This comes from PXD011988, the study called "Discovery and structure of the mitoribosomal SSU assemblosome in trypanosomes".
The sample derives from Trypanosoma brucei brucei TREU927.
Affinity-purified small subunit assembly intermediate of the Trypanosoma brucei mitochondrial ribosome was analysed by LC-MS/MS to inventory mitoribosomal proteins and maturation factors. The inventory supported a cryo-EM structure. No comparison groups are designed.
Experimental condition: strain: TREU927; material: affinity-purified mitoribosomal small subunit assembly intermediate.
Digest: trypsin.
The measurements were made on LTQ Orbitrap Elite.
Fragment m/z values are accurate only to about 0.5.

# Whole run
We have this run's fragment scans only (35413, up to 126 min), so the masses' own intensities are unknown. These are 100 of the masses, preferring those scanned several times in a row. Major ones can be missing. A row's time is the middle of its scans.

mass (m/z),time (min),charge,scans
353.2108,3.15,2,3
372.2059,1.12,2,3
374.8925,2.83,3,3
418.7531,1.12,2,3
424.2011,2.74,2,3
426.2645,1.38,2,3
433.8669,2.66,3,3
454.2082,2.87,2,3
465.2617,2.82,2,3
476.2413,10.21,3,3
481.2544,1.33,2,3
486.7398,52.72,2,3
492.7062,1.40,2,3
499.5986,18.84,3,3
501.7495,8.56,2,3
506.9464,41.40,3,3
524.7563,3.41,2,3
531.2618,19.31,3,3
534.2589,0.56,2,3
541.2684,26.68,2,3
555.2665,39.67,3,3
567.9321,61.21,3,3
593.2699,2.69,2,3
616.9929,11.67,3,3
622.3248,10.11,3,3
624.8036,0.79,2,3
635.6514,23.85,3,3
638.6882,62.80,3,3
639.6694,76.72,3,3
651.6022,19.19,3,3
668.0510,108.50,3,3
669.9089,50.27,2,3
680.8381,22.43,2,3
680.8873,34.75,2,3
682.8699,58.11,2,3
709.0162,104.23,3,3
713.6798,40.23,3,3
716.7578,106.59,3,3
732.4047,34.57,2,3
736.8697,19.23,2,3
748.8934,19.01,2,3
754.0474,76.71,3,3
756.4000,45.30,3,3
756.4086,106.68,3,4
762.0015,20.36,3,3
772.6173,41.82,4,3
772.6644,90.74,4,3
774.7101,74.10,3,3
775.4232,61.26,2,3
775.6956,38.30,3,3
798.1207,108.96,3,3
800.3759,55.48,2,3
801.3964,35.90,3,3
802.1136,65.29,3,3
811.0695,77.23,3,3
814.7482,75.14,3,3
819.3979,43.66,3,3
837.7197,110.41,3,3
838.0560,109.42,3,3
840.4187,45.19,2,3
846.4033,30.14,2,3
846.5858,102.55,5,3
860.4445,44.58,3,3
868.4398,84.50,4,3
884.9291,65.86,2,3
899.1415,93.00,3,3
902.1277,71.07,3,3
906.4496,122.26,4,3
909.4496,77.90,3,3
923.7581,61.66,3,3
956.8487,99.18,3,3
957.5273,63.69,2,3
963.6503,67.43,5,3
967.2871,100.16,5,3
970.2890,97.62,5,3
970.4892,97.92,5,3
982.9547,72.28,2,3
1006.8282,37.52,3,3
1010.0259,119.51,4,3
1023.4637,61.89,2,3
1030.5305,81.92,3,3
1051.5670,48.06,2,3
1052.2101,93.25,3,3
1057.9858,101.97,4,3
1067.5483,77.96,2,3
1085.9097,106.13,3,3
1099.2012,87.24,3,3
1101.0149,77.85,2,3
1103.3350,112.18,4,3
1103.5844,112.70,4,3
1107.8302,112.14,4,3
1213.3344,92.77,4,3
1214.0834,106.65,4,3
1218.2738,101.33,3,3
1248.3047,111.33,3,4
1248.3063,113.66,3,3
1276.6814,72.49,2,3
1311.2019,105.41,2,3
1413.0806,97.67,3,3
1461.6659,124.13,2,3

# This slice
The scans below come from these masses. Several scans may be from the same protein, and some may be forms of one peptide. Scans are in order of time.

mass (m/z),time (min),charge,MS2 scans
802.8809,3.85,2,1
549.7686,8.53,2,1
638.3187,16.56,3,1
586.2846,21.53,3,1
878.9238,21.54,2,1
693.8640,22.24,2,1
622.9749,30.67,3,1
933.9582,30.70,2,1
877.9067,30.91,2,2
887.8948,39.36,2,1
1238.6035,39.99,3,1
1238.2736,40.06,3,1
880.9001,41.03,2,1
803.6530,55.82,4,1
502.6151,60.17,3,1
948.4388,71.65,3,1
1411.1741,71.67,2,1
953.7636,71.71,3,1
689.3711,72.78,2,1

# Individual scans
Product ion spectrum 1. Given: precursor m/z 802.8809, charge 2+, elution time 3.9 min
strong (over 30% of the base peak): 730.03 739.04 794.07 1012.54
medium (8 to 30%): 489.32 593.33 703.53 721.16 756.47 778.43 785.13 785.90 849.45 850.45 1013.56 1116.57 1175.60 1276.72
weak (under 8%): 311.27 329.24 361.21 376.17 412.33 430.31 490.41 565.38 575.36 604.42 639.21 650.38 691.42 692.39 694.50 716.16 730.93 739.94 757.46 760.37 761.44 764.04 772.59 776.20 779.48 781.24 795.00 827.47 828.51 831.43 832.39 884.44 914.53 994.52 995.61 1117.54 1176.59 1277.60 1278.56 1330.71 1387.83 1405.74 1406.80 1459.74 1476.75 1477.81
Peak assignments: y_4 at 489.32 | y_5 at 604.42 | y_6 at 691.42 | y_7 at 778.43 | y_8 at 849.45 | y_9 at 1012.54 | y_10 at 1175.60 | y_11 at 1276.72 | y_12 at 1405.74 | y_12(2+) at 703.53 | y_13 at 1476.75 | y_13(2+) at 739.04 | b_3 at 329.24 | b_4 at 430.31 | b_5 at 593.33 | b_6 at 756.47 | b_7 at 827.47 | b_8 at 914.53 | b_10 at 1116.57 | y_7-H2O at 760.37 | y_8-H2O at 831.43 | y_9-H2O at 994.52 | y_13-NH3 at 1459.74 | b_3-H2O at 311.27 | b_4-H2O at 412.33 | b_5-H2O at 575.36 | a_5 at 565.38 | b_13(2+) or y_13-H2O(2+) at 730.03 | p-H2O(2+) at 794.07 | y_4 13C at 490.41 | y_6 13C at 692.39 | b_6 13C at 757.46 | y_7 13C at 779.48 | b_7 13C at 828.51 | y_8 13C at 850.45 | y_9 13C at 1013.56 | b_10 13C at 1117.54 | y_10 13C at 1176.59 | y_11 13C at 1277.60 | y_12 13C at 1406.80 | y_13 13C at 1477.81
Proposed peptides:
1. KAETYYASSDRGEK (confident)
Source protein: Manganese/iron superoxide dismutase C-terminal domain-containing protein (Tb04.26G5.610, Q585I1)

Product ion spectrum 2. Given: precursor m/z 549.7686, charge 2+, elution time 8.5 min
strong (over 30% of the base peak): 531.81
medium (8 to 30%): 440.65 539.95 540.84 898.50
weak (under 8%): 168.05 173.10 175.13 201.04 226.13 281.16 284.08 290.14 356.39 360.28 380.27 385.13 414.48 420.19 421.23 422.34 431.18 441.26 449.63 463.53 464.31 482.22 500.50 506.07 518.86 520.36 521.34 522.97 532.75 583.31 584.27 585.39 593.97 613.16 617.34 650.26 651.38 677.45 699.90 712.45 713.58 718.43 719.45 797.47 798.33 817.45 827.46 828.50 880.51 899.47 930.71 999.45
Peak assignments: y_5 at 521.34 | y_6 at 650.26 | y_7 at 797.47 | y_8 at 898.50 | b_2 at 201.04 | y_8-H2O(2+) at 440.65 | b_3-H2O at 284.08 | b_4-H2O at 431.18 | a_4 at 421.23 | p-H2O(2+) at 540.84 | y_6 13C at 651.38 | y_7 13C at 798.33 | y_8 13C at 899.47
Proposed peptides:
1. VTTFEDGTTK (probable)
Source protein: Manganese/iron superoxide dismutase C-terminal domain-containing protein (Tb04.26G5.610, Q585I1)

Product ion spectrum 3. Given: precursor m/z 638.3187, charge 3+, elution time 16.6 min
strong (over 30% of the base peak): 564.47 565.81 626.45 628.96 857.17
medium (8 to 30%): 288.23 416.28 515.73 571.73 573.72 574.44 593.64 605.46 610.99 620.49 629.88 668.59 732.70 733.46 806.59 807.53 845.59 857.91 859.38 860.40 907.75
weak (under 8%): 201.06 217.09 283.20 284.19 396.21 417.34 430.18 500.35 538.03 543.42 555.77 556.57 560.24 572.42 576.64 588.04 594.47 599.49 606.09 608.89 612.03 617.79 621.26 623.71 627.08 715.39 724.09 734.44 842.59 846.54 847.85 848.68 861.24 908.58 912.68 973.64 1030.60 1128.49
Peak assignments: y_4(2+) at 288.23 | y_10(2+) at 610.99 | y_11(2+) at 668.59 | y_12(2+) at 732.70 | y_13(2+) at 806.59 | y_14(2+) at 857.17 | y_14(3+) at 571.73 | y_15(2+) at 907.75 | b_2 at 201.06 | y_14-H2O(3+) at 565.81 | b_3-H2O at 284.19 | b_5-H2O at 560.24 | b_11(2+) or y_15(3+) at 605.46
Proposed peptides:
1. VTTFEDGTTKEEMIRR (confident)
Source protein: Manganese/iron superoxide dismutase C-terminal domain-containing protein (Tb04.26G5.610, Q585I1)

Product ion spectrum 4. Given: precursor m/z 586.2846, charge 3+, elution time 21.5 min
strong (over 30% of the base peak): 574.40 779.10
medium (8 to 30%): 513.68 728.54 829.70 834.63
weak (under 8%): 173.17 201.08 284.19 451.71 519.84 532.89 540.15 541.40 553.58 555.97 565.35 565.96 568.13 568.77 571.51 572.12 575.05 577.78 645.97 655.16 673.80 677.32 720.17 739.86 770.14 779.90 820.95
Compared with scan 3, the neutral mass is about 156.10 Da lighter. Shared peaks include scan 3's b_2. Shifted by that mass, divided by the ion's charge: that scan's y_10(2+) to 532.89 (y_9(2+) here), y_13(2+) to 728.54 (y_12(2+) here), y_14(2+) to 779.10 (y_13(2+) here), y_14(3+) to 519.84 (y_13(3+) here), y_15(2+) to 829.70 (y_14(2+) here).
Peak assignments: y_9(2+) at 532.89 | y_11(2+) at 655.16 | y_12(2+) at 728.54 | y_13(2+) at 779.10 | y_13(3+) at 519.84 | y_14(2+) at 829.70 | y_14(3+) at 553.58 | b_2 at 201.08 | y_13-H2O(3+) at 513.68
Proposed peptides:
1. VTTFEDGTTKEEMIR (probable)
Source protein: Manganese/iron superoxide dismutase C-terminal domain-containing protein (Tb04.26G5.610, Q585I1)

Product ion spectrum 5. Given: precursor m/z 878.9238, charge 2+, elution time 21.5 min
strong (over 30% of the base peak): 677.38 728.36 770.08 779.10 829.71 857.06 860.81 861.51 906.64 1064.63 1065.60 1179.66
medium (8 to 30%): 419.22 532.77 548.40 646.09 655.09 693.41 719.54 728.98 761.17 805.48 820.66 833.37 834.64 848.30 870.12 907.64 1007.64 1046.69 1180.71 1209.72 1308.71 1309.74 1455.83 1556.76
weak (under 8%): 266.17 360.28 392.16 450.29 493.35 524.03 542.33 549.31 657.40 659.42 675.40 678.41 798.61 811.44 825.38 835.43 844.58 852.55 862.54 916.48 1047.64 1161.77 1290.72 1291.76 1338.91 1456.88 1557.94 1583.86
Same neutral mass as scan 4, in a different charge state and at about the same time. Shared peaks include that scan's y_9(2+), y_11(2+), y_12(2+), y_13(2+) and y_14(2+).
Peak assignments: y_3 at 419.22 | y_4 at 548.40 | y_5 at 677.38 | y_6 at 805.48 | y_7 at 906.64 | y_8 at 1007.64 | y_9 at 1064.63 | y_9(2+) at 532.77 | y_10 at 1179.66 | y_11 at 1308.71 | y_11(2+) at 655.09 | y_12 at 1455.83 | y_12(2+) at 728.36 | y_13 at 1556.76 | y_13(2+) at 779.10 | y_14(2+) at 829.71 | b_6 at 693.41 | b_11 at 1209.72 | y_5-H2O at 659.42 | y_9-H2O at 1046.69 | y_9-H2O(2+) at 524.03 | y_10-H2O at 1161.77 | y_11-H2O at 1290.72 | y_11-H2O(2+) at 646.09 | y_12-H2O(2+) at 719.54 | y_13-H2O(2+) at 770.08 | y_14-H2O(2+) at 820.66 | b_6-H2O at 675.40 | b_8-H2O at 833.37 | p-H2O(2+) at 870.12 | y_4 13C at 549.31 | y_5 13C at 678.41 | y_7 13C at 907.64 | y_9 13C at 1065.60 | y_10 13C at 1180.71 | y_11 13C at 1309.74 | y_12 13C at 1456.88 | y_13 13C at 1557.94
Proposed peptides:
1. VTTFEDGTTKEEMIR (confident)
Source protein: Manganese/iron superoxide dismutase C-terminal domain-containing protein (Tb04.26G5.610, Q585I1)

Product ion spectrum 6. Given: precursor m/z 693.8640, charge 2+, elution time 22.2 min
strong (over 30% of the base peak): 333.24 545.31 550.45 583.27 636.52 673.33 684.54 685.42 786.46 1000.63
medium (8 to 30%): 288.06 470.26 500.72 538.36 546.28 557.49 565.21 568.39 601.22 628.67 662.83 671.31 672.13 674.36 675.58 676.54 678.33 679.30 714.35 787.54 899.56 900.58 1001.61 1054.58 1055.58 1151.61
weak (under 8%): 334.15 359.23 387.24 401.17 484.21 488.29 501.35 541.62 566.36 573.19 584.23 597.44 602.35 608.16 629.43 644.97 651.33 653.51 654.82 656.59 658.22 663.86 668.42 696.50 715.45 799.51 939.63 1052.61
Peak assignments: y_3 at 333.24 | y_5 at 545.31 | y_6 at 673.33 | y_7 at 786.46 | y_8 at 899.56 | y_9 at 1000.63 | y_9(2+) at 500.72 | y_10(2+) at 550.45 | y_12(2+) at 636.52 | b_3 at 288.06 | b_4 at 387.24 | b_5 at 488.29 | b_6 at 601.22 | b_7 at 714.35 | b_9 at 939.63 | b_10 at 1054.58 | b_6-H2O at 583.27 | b_7-H2O at 696.50 | a_4 at 359.23 | b_5-H2O or b_9(2+) at 470.26 | p-H2O(2+) at 684.54 | y_5 13C at 546.28 | b_6 13C at 602.35 | y_6 13C at 674.36 | b_7 13C at 715.45 | y_7 13C at 787.54 | y_8 13C at 900.58 | y_9 13C at 1001.61 | b_10 13C at 1055.58
Proposed peptides:
1. N[+0.9840]GDVTLLKPDGTR (confident)
Source protein: Manganese/iron superoxide dismutase C-terminal domain-containing protein (Tb04.26G5.610, Q585I1)

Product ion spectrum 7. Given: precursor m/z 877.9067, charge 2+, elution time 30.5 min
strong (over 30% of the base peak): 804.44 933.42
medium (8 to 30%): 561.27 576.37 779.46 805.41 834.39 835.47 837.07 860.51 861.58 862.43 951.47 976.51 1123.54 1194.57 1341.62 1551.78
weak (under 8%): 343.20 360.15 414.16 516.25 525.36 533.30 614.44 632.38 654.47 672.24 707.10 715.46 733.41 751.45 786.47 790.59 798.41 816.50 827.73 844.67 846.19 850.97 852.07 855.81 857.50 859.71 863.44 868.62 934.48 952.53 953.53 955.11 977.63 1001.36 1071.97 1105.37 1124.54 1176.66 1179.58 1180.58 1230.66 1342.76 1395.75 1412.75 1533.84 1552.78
Peak assignments: y_4 at 360.15 | y_6 at 576.37 | y_8 at 804.44 | y_10 at 976.51 | y_11 at 1123.54 | y_12 at 1194.57 | y_13 at 1341.62 | y_14 at 1412.75 | b_5 at 414.16 | b_6 at 561.27 | b_7 at 632.38 | b_8 at 779.46 | b_10 at 951.47 | b_12 at 1179.58 | b_16 at 1551.78 | y_8-H2O at 786.47 | y_9-H2O at 857.50 | y_12-H2O at 1176.66 | b_7-H2O at 614.44 | b_9-H2O at 862.43 | b_10-H2O at 933.42 | b_16-H2O at 1533.84 | a_6 at 533.30 | a_8 at 751.45 | y_8 13C at 805.41 | b_9-H2O 13C at 863.44 | b_10-H2O 13C at 934.48 | b_10 13C at 952.53 | y_10 13C at 977.63 | y_11 13C at 1124.54 | b_12 13C at 1180.58 | y_13 13C at 1342.76 | b_16 13C at 1552.78
Proposed peptides:
1. AAAEAFAM[+15.9949]TAPMSEGVGK (confident)
Source protein: Manganese/iron superoxide dismutase C-terminal domain-containing protein (Tb04.26G5.610, Q585I1)

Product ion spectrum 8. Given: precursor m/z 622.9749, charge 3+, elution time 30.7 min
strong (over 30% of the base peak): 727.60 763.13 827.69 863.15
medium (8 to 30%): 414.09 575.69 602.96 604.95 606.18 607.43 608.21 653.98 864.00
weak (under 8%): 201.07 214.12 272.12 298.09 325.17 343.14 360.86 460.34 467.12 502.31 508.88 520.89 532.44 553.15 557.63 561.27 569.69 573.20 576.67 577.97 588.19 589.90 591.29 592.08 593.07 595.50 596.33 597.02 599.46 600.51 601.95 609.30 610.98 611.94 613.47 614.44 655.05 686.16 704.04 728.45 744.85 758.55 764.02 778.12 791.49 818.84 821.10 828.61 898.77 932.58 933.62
Peak assignments: y_10(2+) at 502.31 | y_13(2+) at 653.98 | y_14(2+) at 727.60 | y_16(2+) at 827.69 | y_17(2+) at 863.15 | y_17(3+) at 575.69 | b_3 at 214.12 | b_4 at 343.14 | b_5 at 414.09 | b_6 at 561.27 | b_8 or y_15(2+) at 763.13
Proposed peptides:
1. AAAEAFAMTAPMSEGVGKK (confident)
Source protein: Manganese/iron superoxide dismutase C-terminal domain-containing protein (Tb04.26G5.610, Q585I1)

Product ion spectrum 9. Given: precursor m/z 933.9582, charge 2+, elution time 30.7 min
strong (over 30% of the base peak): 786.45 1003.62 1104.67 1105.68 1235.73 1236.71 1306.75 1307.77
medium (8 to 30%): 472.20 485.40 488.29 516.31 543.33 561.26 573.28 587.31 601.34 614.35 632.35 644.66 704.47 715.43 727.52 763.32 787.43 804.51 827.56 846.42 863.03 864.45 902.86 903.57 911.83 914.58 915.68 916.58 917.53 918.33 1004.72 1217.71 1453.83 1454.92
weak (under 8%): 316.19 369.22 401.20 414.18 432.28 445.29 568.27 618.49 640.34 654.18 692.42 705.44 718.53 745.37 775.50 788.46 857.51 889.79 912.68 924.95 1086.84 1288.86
Same neutral mass as scan 8, at another charge and at about the same time. The peaks in common include that scan's b_5, b_6, y_13(2+), y_14(2+), y_16(2+) and y_17(2+).
Peak assignments: y_5 at 488.29 | y_7 at 704.47 | y_10 at 1003.62 | y_11 at 1104.67 | y_12 at 1235.73 | y_12(2+) at 618.49 | y_13 at 1306.75 | y_13(2+) at 654.18 | y_14 at 1453.83 | y_14(2+) at 727.52 | y_16(2+) at 827.56 | y_17(2+) at 863.03 | b_5 at 414.18 | b_6 at 561.26 | b_7 at 632.35 | b_8 at 763.32 | b_9 at 864.45 | y_9-H2O at 914.58 | y_12-H2O at 1217.71 | y_13-H2O at 1288.86 | y_14-H2O(2+) at 718.53 | b_6-H2O at 543.33 | b_7-H2O at 614.35 | b_8-H2O at 745.37 | b_9-H2O at 846.42 | b_10-H2O at 917.53 | p-H2O(2+) at 924.95 | y_7 13C at 705.44 | b_10-H2O 13C at 918.33 | y_10 13C at 1004.72 | y_11 13C at 1105.68 | y_12 13C at 1236.71 | y_13 13C at 1307.77 | y_14 13C at 1454.92
Proposed peptides:
1. AAAEAFAMTAPMSEGVGKK (confident)
Source protein: Manganese/iron superoxide dismutase C-terminal domain-containing protein (Tb04.26G5.610, Q585I1)

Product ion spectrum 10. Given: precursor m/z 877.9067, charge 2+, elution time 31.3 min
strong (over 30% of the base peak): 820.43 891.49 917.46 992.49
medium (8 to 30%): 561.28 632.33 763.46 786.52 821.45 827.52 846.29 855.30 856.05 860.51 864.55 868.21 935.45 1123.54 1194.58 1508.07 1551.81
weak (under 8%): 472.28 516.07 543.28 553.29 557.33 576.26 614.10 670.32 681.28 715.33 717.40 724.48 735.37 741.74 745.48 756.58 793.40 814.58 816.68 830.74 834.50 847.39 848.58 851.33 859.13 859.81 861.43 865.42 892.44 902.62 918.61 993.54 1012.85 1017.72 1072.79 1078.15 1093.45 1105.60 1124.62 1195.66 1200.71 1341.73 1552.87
The same precursor as scan 7. A modification may sit on another residue here, which would move the fragments between the two sites. Shared peaks include that scan's b_6, b_7, b_16, y_6, y_11, y_12 and y_13.
Peak assignments: y_6 at 576.26 | y_8 at 820.43 | y_9 at 891.49 | y_10 at 992.49 | y_11 at 1123.54 | y_12 at 1194.58 | y_13 at 1341.73 | b_6 at 561.28 | b_7 at 632.33 | b_8 at 763.46 | b_9 at 864.55 | b_10 at 935.45 | b_16 at 1551.81 | y_5-NH3 at 472.28 | y_11-H2O at 1105.60 | b_6-H2O at 543.28 | b_8-H2O at 745.48 | b_9-H2O at 846.29 | b_10-H2O at 917.46 | a_8 at 735.37 | y_8 13C at 821.45 | b_9-H2O 13C at 847.39 | b_9 13C at 865.42 | y_9 13C at 892.44 | b_10-H2O 13C at 918.61 | y_10 13C at 993.54 | y_11 13C at 1124.62 | y_12 13C at 1195.66 | b_16 13C at 1552.87
Proposed peptides:
1. AAAEAFAMTAPM[+15.9949]SEGVGK (probable)
Source protein: Manganese/iron superoxide dismutase C-terminal domain-containing protein (Tb04.26G5.610, Q585I1)

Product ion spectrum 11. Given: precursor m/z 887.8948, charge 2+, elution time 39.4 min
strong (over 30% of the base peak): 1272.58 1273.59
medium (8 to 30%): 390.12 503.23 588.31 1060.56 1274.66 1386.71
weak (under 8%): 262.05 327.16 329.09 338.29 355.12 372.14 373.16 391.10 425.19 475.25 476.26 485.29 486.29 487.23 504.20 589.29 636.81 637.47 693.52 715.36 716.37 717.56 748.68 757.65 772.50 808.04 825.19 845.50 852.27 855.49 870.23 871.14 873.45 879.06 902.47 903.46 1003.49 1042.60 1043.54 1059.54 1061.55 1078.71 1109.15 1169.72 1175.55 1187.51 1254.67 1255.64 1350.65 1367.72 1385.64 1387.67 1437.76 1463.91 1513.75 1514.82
Peak assignments: y_2 at 338.29 | y_3 at 425.19 | y_4 at 588.31 | y_5 at 716.37 | y_6 at 902.47 | y_7 at 1003.49 | y_8 at 1060.56 | y_10 at 1272.58 | y_10(2+) at 636.81 | y_11 at 1385.64 | y_11(2+) at 693.52 | y_13(2+) at 808.04 | b_2 at 262.05 | b_3 at 390.12 | b_4 at 503.23 | b_6 at 715.36 | b_8 at 873.45 | b_10 at 1187.51 | b_11 at 1350.65 | y_10-H2O at 1254.67 | b_3-H2O at 372.14 | b_4-H2O at 485.29 | b_4-NH3 at 486.29 | a_4 at 475.25 | p-H2O(2+) at 879.06 | b_3 13C at 391.10 | b_4-NH3 13C at 487.23 | b_4 13C at 504.20 | y_4 13C at 589.29 | y_5 13C at 717.56 | y_8 13C at 1061.55 | y_10 13C at 1273.59
Proposed peptides:
1. C[+57.0215]TQLPDGTWQYSYR (confident)
Source protein: Manganese/iron superoxide dismutase C-terminal domain-containing protein (Tb04.26G5.610, Q585I1)

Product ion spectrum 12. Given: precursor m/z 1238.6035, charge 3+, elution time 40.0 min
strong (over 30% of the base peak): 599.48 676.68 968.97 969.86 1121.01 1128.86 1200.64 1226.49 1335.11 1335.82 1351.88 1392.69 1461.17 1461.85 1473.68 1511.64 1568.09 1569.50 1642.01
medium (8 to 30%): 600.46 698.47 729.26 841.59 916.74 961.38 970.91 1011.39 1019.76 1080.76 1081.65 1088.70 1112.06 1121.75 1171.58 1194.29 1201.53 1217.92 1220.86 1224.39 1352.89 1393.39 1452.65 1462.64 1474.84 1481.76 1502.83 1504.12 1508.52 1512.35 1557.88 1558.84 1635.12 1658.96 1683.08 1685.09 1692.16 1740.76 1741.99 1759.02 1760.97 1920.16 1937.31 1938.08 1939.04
Peak assignments: y_6 at 599.48 | y_7 at 698.47 | y_10 at 1080.76 | y_13 at 1351.88 | y_13(2+) at 676.68 | y_15 at 1568.09 | y_16 at 1683.08 | y_19(2+) at 969.86 | y_22(2+) at 1121.01 | y_26(2+) at 1335.11 | y_27(2+) at 1392.69 | y_28(2+) at 1461.17 | y_29(2+) at 1511.64 | y_31(2+) at 1642.01 | y_32(3+) at 1128.86 | y_34(3+) at 1171.58 | y_35(3+) at 1200.64 | b_14 at 1473.68 | b_33(2+) at 1685.09 | y_29-H2O(2+) at 1502.83 | b_17-H2O at 1759.02 | y_13 13C at 1352.89 | b_14 13C at 1474.84
Proposed peptides:
1. DSGATFLTHDTVEVTTTPSAN[+0.9840]SEPSSPERVPGVQAK (possible)
2. DSGATFLTHDTVEVTTTPSANSEPSSPERVPGVQ[+0.9840]AK (unlikely)
3. DSGATFLTHDTVEVTTTPSANSEPSSPER[+0.9840]VPGVQAK (unlikely)
The site of the modification is ambiguous.
Source protein: Manganese/iron superoxide dismutase C-terminal domain-containing protein (Tb04.26G5.610, Q585I1), if the peptide is right

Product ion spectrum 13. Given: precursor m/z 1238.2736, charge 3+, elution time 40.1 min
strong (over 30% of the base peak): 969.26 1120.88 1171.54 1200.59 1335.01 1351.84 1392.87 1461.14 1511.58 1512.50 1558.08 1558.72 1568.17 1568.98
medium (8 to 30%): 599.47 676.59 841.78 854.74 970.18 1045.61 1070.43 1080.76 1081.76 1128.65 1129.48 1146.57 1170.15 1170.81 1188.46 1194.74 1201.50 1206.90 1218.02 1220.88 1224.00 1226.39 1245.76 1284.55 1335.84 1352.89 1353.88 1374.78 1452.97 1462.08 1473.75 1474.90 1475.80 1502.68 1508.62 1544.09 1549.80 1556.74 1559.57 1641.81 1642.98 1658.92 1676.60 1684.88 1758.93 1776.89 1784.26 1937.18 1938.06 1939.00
Peak assignments: y_6 at 599.47 | y_8 at 854.74 | y_10 at 1080.76 | y_13 at 1351.84 | y_13(2+) at 676.59 | y_16(2+) at 841.78 | y_19 at 1937.18 | y_19(2+) at 969.26 | y_21(2+) at 1070.43 | y_22(2+) at 1120.88 | y_23(2+) at 1170.15 | y_25(2+) at 1284.55 | y_26(2+) at 1335.01 | y_28(2+) at 1461.14 | y_29(2+) at 1511.58 | y_31(2+) at 1641.81 | b_10 at 1045.61 | b_11 at 1146.57 | b_12 at 1245.76 | b_13 at 1374.78 | b_14 at 1473.75 | b_17 at 1776.89 | b_29(2+) at 1508.62 | b_30(2+) at 1558.08 | b_35(2+) at 1784.26 | b_17-H2O at 1758.93 | b_11-H2O or y_32(3+) at 1128.65 | y_30(2+) or y_15 at 1568.17 | y_10 13C at 1081.76 | y_13 13C at 1352.89 | b_14 13C at 1474.90 | y_19 13C at 1938.06
Proposed peptides:
1. DSGATFLTHDTVEVTTTPSANSEPSSPERVPGVQAK (confident)
Source protein: Manganese/iron superoxide dismutase C-terminal domain-containing protein (Tb04.26G5.610, Q585I1)

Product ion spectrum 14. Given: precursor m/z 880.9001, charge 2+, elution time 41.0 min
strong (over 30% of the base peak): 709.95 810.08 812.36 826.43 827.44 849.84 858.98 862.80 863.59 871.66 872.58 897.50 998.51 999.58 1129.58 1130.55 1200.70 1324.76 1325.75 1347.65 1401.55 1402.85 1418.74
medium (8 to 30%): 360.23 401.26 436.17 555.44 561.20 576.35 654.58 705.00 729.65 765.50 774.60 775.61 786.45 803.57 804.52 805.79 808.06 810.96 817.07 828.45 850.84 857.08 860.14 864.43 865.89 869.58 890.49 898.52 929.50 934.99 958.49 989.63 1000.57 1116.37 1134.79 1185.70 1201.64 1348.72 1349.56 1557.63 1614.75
Peak assignments: none made
Proposed peptides: not identified

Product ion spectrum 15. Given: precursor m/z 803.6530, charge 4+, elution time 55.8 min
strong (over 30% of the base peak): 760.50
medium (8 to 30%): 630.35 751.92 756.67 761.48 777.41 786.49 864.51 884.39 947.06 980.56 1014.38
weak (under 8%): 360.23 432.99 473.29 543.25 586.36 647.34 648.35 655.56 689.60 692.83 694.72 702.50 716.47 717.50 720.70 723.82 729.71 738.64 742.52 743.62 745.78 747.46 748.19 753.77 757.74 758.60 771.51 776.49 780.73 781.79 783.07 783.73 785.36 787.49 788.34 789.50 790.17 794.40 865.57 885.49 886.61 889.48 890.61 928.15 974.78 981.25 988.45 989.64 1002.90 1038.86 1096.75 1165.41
Peak assignments: y_17(2+) at 760.50 | b_7 at 776.49 | b_5-H2O at 543.25 | b_6-H2O at 630.35
Proposed peptides:
1. SELC[+57.0215]ASKVM[+15.9949]KQVTTISPVTASGASVGDSAGTR (likely)
Source protein: Leishmanolysin-like peptidase (Tb11.0360, Q4FKH2), if the peptide is right

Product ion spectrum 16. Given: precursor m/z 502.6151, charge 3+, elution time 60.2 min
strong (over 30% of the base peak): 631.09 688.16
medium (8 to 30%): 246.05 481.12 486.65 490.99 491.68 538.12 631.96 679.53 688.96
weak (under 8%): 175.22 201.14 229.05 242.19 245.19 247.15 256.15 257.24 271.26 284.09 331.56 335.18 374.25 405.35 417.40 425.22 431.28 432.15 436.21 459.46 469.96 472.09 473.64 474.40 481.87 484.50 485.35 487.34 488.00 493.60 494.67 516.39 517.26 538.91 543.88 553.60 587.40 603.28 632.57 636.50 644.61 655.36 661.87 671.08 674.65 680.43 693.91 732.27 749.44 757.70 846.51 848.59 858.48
Peak assignments: y_6 at 757.70 | y_9(2+) at 538.12 | y_10(2+) at 631.09 | y_11(2+) at 688.16 | b_2 at 246.05 | b_3 at 432.15 | b_6 at 749.44 | b_2-NH3 at 229.05 | b_8-H2O(2+) at 486.65
Proposed peptides:
1. MNWGFILQQLKK (confident)
Source protein: Manganese/iron superoxide dismutase C-terminal domain-containing protein (Tb04.26G5.610, Q585I1)

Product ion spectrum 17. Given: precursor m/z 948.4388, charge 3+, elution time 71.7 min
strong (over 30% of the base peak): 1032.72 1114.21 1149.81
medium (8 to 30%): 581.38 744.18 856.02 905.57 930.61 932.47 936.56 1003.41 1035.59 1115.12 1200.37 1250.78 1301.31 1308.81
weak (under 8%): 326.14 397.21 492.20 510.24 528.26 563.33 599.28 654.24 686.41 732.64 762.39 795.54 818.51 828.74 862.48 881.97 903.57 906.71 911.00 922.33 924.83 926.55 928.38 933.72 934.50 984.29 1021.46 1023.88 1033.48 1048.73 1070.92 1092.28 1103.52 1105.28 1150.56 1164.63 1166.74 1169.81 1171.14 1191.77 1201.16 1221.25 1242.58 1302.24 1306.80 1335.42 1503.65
Peak assignments: none made
Proposed peptides: not identified

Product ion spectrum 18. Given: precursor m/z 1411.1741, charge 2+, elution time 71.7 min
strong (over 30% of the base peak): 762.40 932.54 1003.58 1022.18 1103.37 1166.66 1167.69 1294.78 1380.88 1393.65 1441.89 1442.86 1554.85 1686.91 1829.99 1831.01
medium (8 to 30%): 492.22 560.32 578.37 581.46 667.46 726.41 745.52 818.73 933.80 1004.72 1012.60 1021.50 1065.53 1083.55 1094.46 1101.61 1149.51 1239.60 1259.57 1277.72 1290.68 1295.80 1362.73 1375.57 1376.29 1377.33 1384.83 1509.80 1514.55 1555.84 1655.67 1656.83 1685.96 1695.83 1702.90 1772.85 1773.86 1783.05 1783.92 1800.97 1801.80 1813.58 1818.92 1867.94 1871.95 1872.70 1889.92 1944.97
Peak assignments: y_8 at 932.54 | y_9 at 1003.58 | y_10 at 1166.66 | y_11 at 1294.78 | y_12 at 1441.89 | y_13 at 1554.85 | y_14 at 1685.96 | y_15 at 1772.85 | y_16 at 1829.99 | y_17 at 1944.97 | y_19(2+) at 1103.37 | b_13 at 1380.88 | b_16 at 1818.92 | b_17 at 1889.92 | y_11-NH3 at 1277.72 | y_18-H2O(2+) at 1012.60 | b_7-H2O at 762.40 | b_13-H2O at 1362.73 | b_14-H2O at 1509.80 | b_16-H2O at 1800.97 | b_17-H2O at 1871.95 | a_10 or y_18(2+) at 1021.50 | y_22(2+) or a_12 at 1239.60 | y_9 13C at 1004.72 | y_10 13C at 1167.69 | y_11 13C at 1295.80 | y_12 13C at 1442.86 | y_13 13C at 1555.84 | y_15 13C at 1773.86 | b_16-H2O 13C at 1801.80 | y_16 13C at 1831.01
Proposed peptides:
1. ELTTTAYPDGSMLFQYANNTSILDR (confident)
Source protein: Manganese/iron superoxide dismutase C-terminal domain-containing protein (Tb04.26G5.610, Q585I1)

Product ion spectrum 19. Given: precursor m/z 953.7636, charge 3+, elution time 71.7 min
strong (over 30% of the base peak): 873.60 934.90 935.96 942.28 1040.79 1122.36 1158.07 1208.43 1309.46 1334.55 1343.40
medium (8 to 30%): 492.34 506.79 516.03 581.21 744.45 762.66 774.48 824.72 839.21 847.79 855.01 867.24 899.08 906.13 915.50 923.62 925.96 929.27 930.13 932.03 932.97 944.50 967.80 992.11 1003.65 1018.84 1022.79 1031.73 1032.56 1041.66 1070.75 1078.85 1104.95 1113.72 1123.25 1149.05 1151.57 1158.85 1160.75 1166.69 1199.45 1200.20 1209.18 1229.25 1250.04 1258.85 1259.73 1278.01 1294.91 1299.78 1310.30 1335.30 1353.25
Compared with scan 18, the neutral mass is about 37.94 Da heavier. Recurring here: that scan's y_9 and y_10. Shifted by that mass, divided by the ion's charge: scan 18's y_19(2+) to 1122.36.
Peak assignments: y_9 at 1003.65 | y_10 at 1166.69 | y_17(2+) at 992.11 | y_18(2+) at 1040.79 | y_19(2+) at 1122.36 | y_21(2+) at 1208.43 | y_22(2+) at 1258.85 | y_23(2+) at 1309.46 | b_22(2+) at 1229.25 | b_24(2+) at 1343.40 | b_14-H2O(2+) at 774.48 | y_16(2+) or y_8-NH3 at 915.50
Proposed peptides:
1. ELTTTAYPDGSMLFQYANNTSILDR plus a calcium ion in place of two protons (+37.947 Da), site not determined (probable)
Source protein: Manganese/iron superoxide dismutase C-terminal domain-containing protein (Tb04.26G5.610, Q585I1)

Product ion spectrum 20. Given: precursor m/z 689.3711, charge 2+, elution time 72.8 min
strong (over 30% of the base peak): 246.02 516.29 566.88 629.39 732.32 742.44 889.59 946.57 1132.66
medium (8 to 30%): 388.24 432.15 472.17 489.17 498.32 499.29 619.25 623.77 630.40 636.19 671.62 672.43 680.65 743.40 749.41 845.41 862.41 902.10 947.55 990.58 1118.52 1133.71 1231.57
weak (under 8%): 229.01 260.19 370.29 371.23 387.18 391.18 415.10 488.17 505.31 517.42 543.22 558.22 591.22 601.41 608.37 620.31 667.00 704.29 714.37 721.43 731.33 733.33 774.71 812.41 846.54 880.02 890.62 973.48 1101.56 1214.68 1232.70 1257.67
Compared with scan 16, this peptide measures about 128.10 Da lighter. Shared peaks include scan 16's b_2, b_3 and b_6. Shifted by that mass, divided by the ion's charge: that scan's y_6 to 629.39 (y_5 here), y_10(2+) to 566.88 (y_9(2+) here), y_11(2+) to 623.77 (y_10(2+) here).
Peak assignments: y_2 at 260.19 | y_3 at 388.24 | y_4 at 516.29 | y_5 at 629.39 | y_6 at 742.44 | y_7 at 889.59 | y_8 at 946.57 | y_9 at 1132.66 | y_9(2+) at 566.88 | y_10(2+) at 623.77 | b_2 at 246.02 | b_3 at 432.15 | b_4 at 489.17 | b_5 at 636.19 | b_6 at 749.41 | b_7 at 862.41 | b_8 at 990.58 | b_9 at 1118.52 | b_10 at 1231.57 | y_3-H2O at 370.29 | y_4-H2O at 498.32 | y_4-NH3 at 499.29 | b_2-NH3 at 229.01 | b_3-NH3 at 415.10 | b_4-NH3 at 472.17 | b_5-NH3 at 619.25 | b_6-H2O at 731.33 | b_6-NH3 at 732.32 | b_7-NH3 at 845.41 | b_8-NH3 at 973.48 | b_9-NH3 at 1101.56 | b_10-NH3 at 1214.68 | a_6 at 721.43 | p-H2O(2+) at 680.65 | y_4 13C at 517.42 | b_5-NH3 13C at 620.31 | y_5 13C at 630.40 | b_6-NH3 13C at 733.33 | y_6 13C at 743.40 | b_7-NH3 13C at 846.54 | y_7 13C at 890.62 | y_8 13C at 947.55 | y_9 13C at 1133.71 | b_10 13C at 1232.70
Proposed peptides:
1. MNWGFILQQLK (confident)
Source protein: Manganese/iron superoxide dismutase C-terminal domain-containing protein (Tb04.26G5.610, Q585I1)

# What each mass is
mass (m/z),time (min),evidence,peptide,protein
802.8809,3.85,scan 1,KAETYYASSDRGEK,Tb04.26G5.610
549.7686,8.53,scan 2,VTTFEDGTTK,Tb04.26G5.610
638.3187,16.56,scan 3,VTTFEDGTTKEEMIRR,Tb04.26G5.610
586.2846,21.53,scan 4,VTTFEDGTTKEEMIR,Tb04.26G5.610
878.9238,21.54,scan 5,VTTFEDGTTKEEMIR,Tb04.26G5.610
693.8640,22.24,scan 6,N[+0.9840]GDVTLLKPDGTR,Tb04.26G5.610
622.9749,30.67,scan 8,AAAEAFAMTAPMSEGVGKK,Tb04.26G5.610
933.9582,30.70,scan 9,AAAEAFAMTAPMSEGVGKK,Tb04.26G5.610
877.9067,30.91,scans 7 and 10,AAAEAFAM[+15.9949]TAPMSEGVGK,Tb04.26G5.610
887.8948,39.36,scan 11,C[+57.0215]TQLPDGTWQYSYR,Tb04.26G5.610
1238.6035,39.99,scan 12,DSGATFLTHDTVEVTTTPSAN[+0.9840]SEPSSPERVPGVQAK (only a guess),"Tb04.26G5.610, if the peptide is right"
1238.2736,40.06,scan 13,DSGATFLTHDTVEVTTTPSANSEPSSPERVPGVQAK,Tb04.26G5.610
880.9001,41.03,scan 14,no label,-
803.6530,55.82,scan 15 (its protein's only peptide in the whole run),SELC[+57.0215]ASKVM[+15.9949]KQVTTISPVTASGASVGDSAGTR (uncertain),"Leishmanolysin-like peptidase (Q4FKH2), if the peptide is right (rests on one peptide)"
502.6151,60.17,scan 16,MNWGFILQQLKK,Tb04.26G5.610
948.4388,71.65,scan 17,no label,-
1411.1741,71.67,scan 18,ELTTTAYPDGSMLFQYANNTSILDR,Tb04.26G5.610
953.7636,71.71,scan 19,"ELTTTAYPDGSMLFQYANNTSILDR, carrying a calcium ion in place of two protons (+37.947 Da) at an undetermined site",Tb04.26G5.610
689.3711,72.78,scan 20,MNWGFILQQLK,Tb04.26G5.610

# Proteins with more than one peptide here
- Scans 1, 2, 3, 4, 5, 6, 7, 8, 9, 10, 11, 13, 16, 18, 19 and 20: 12 peptides of Manganese/iron superoxide dismutase C-terminal domain-containing protein (Tb04.26G5.610, Q585I1). These scans cover residues 225-243, 259-283, 305-340, 362-388, 394-418 and 424-439 of its 439 residues. Scan 12 may belong here too.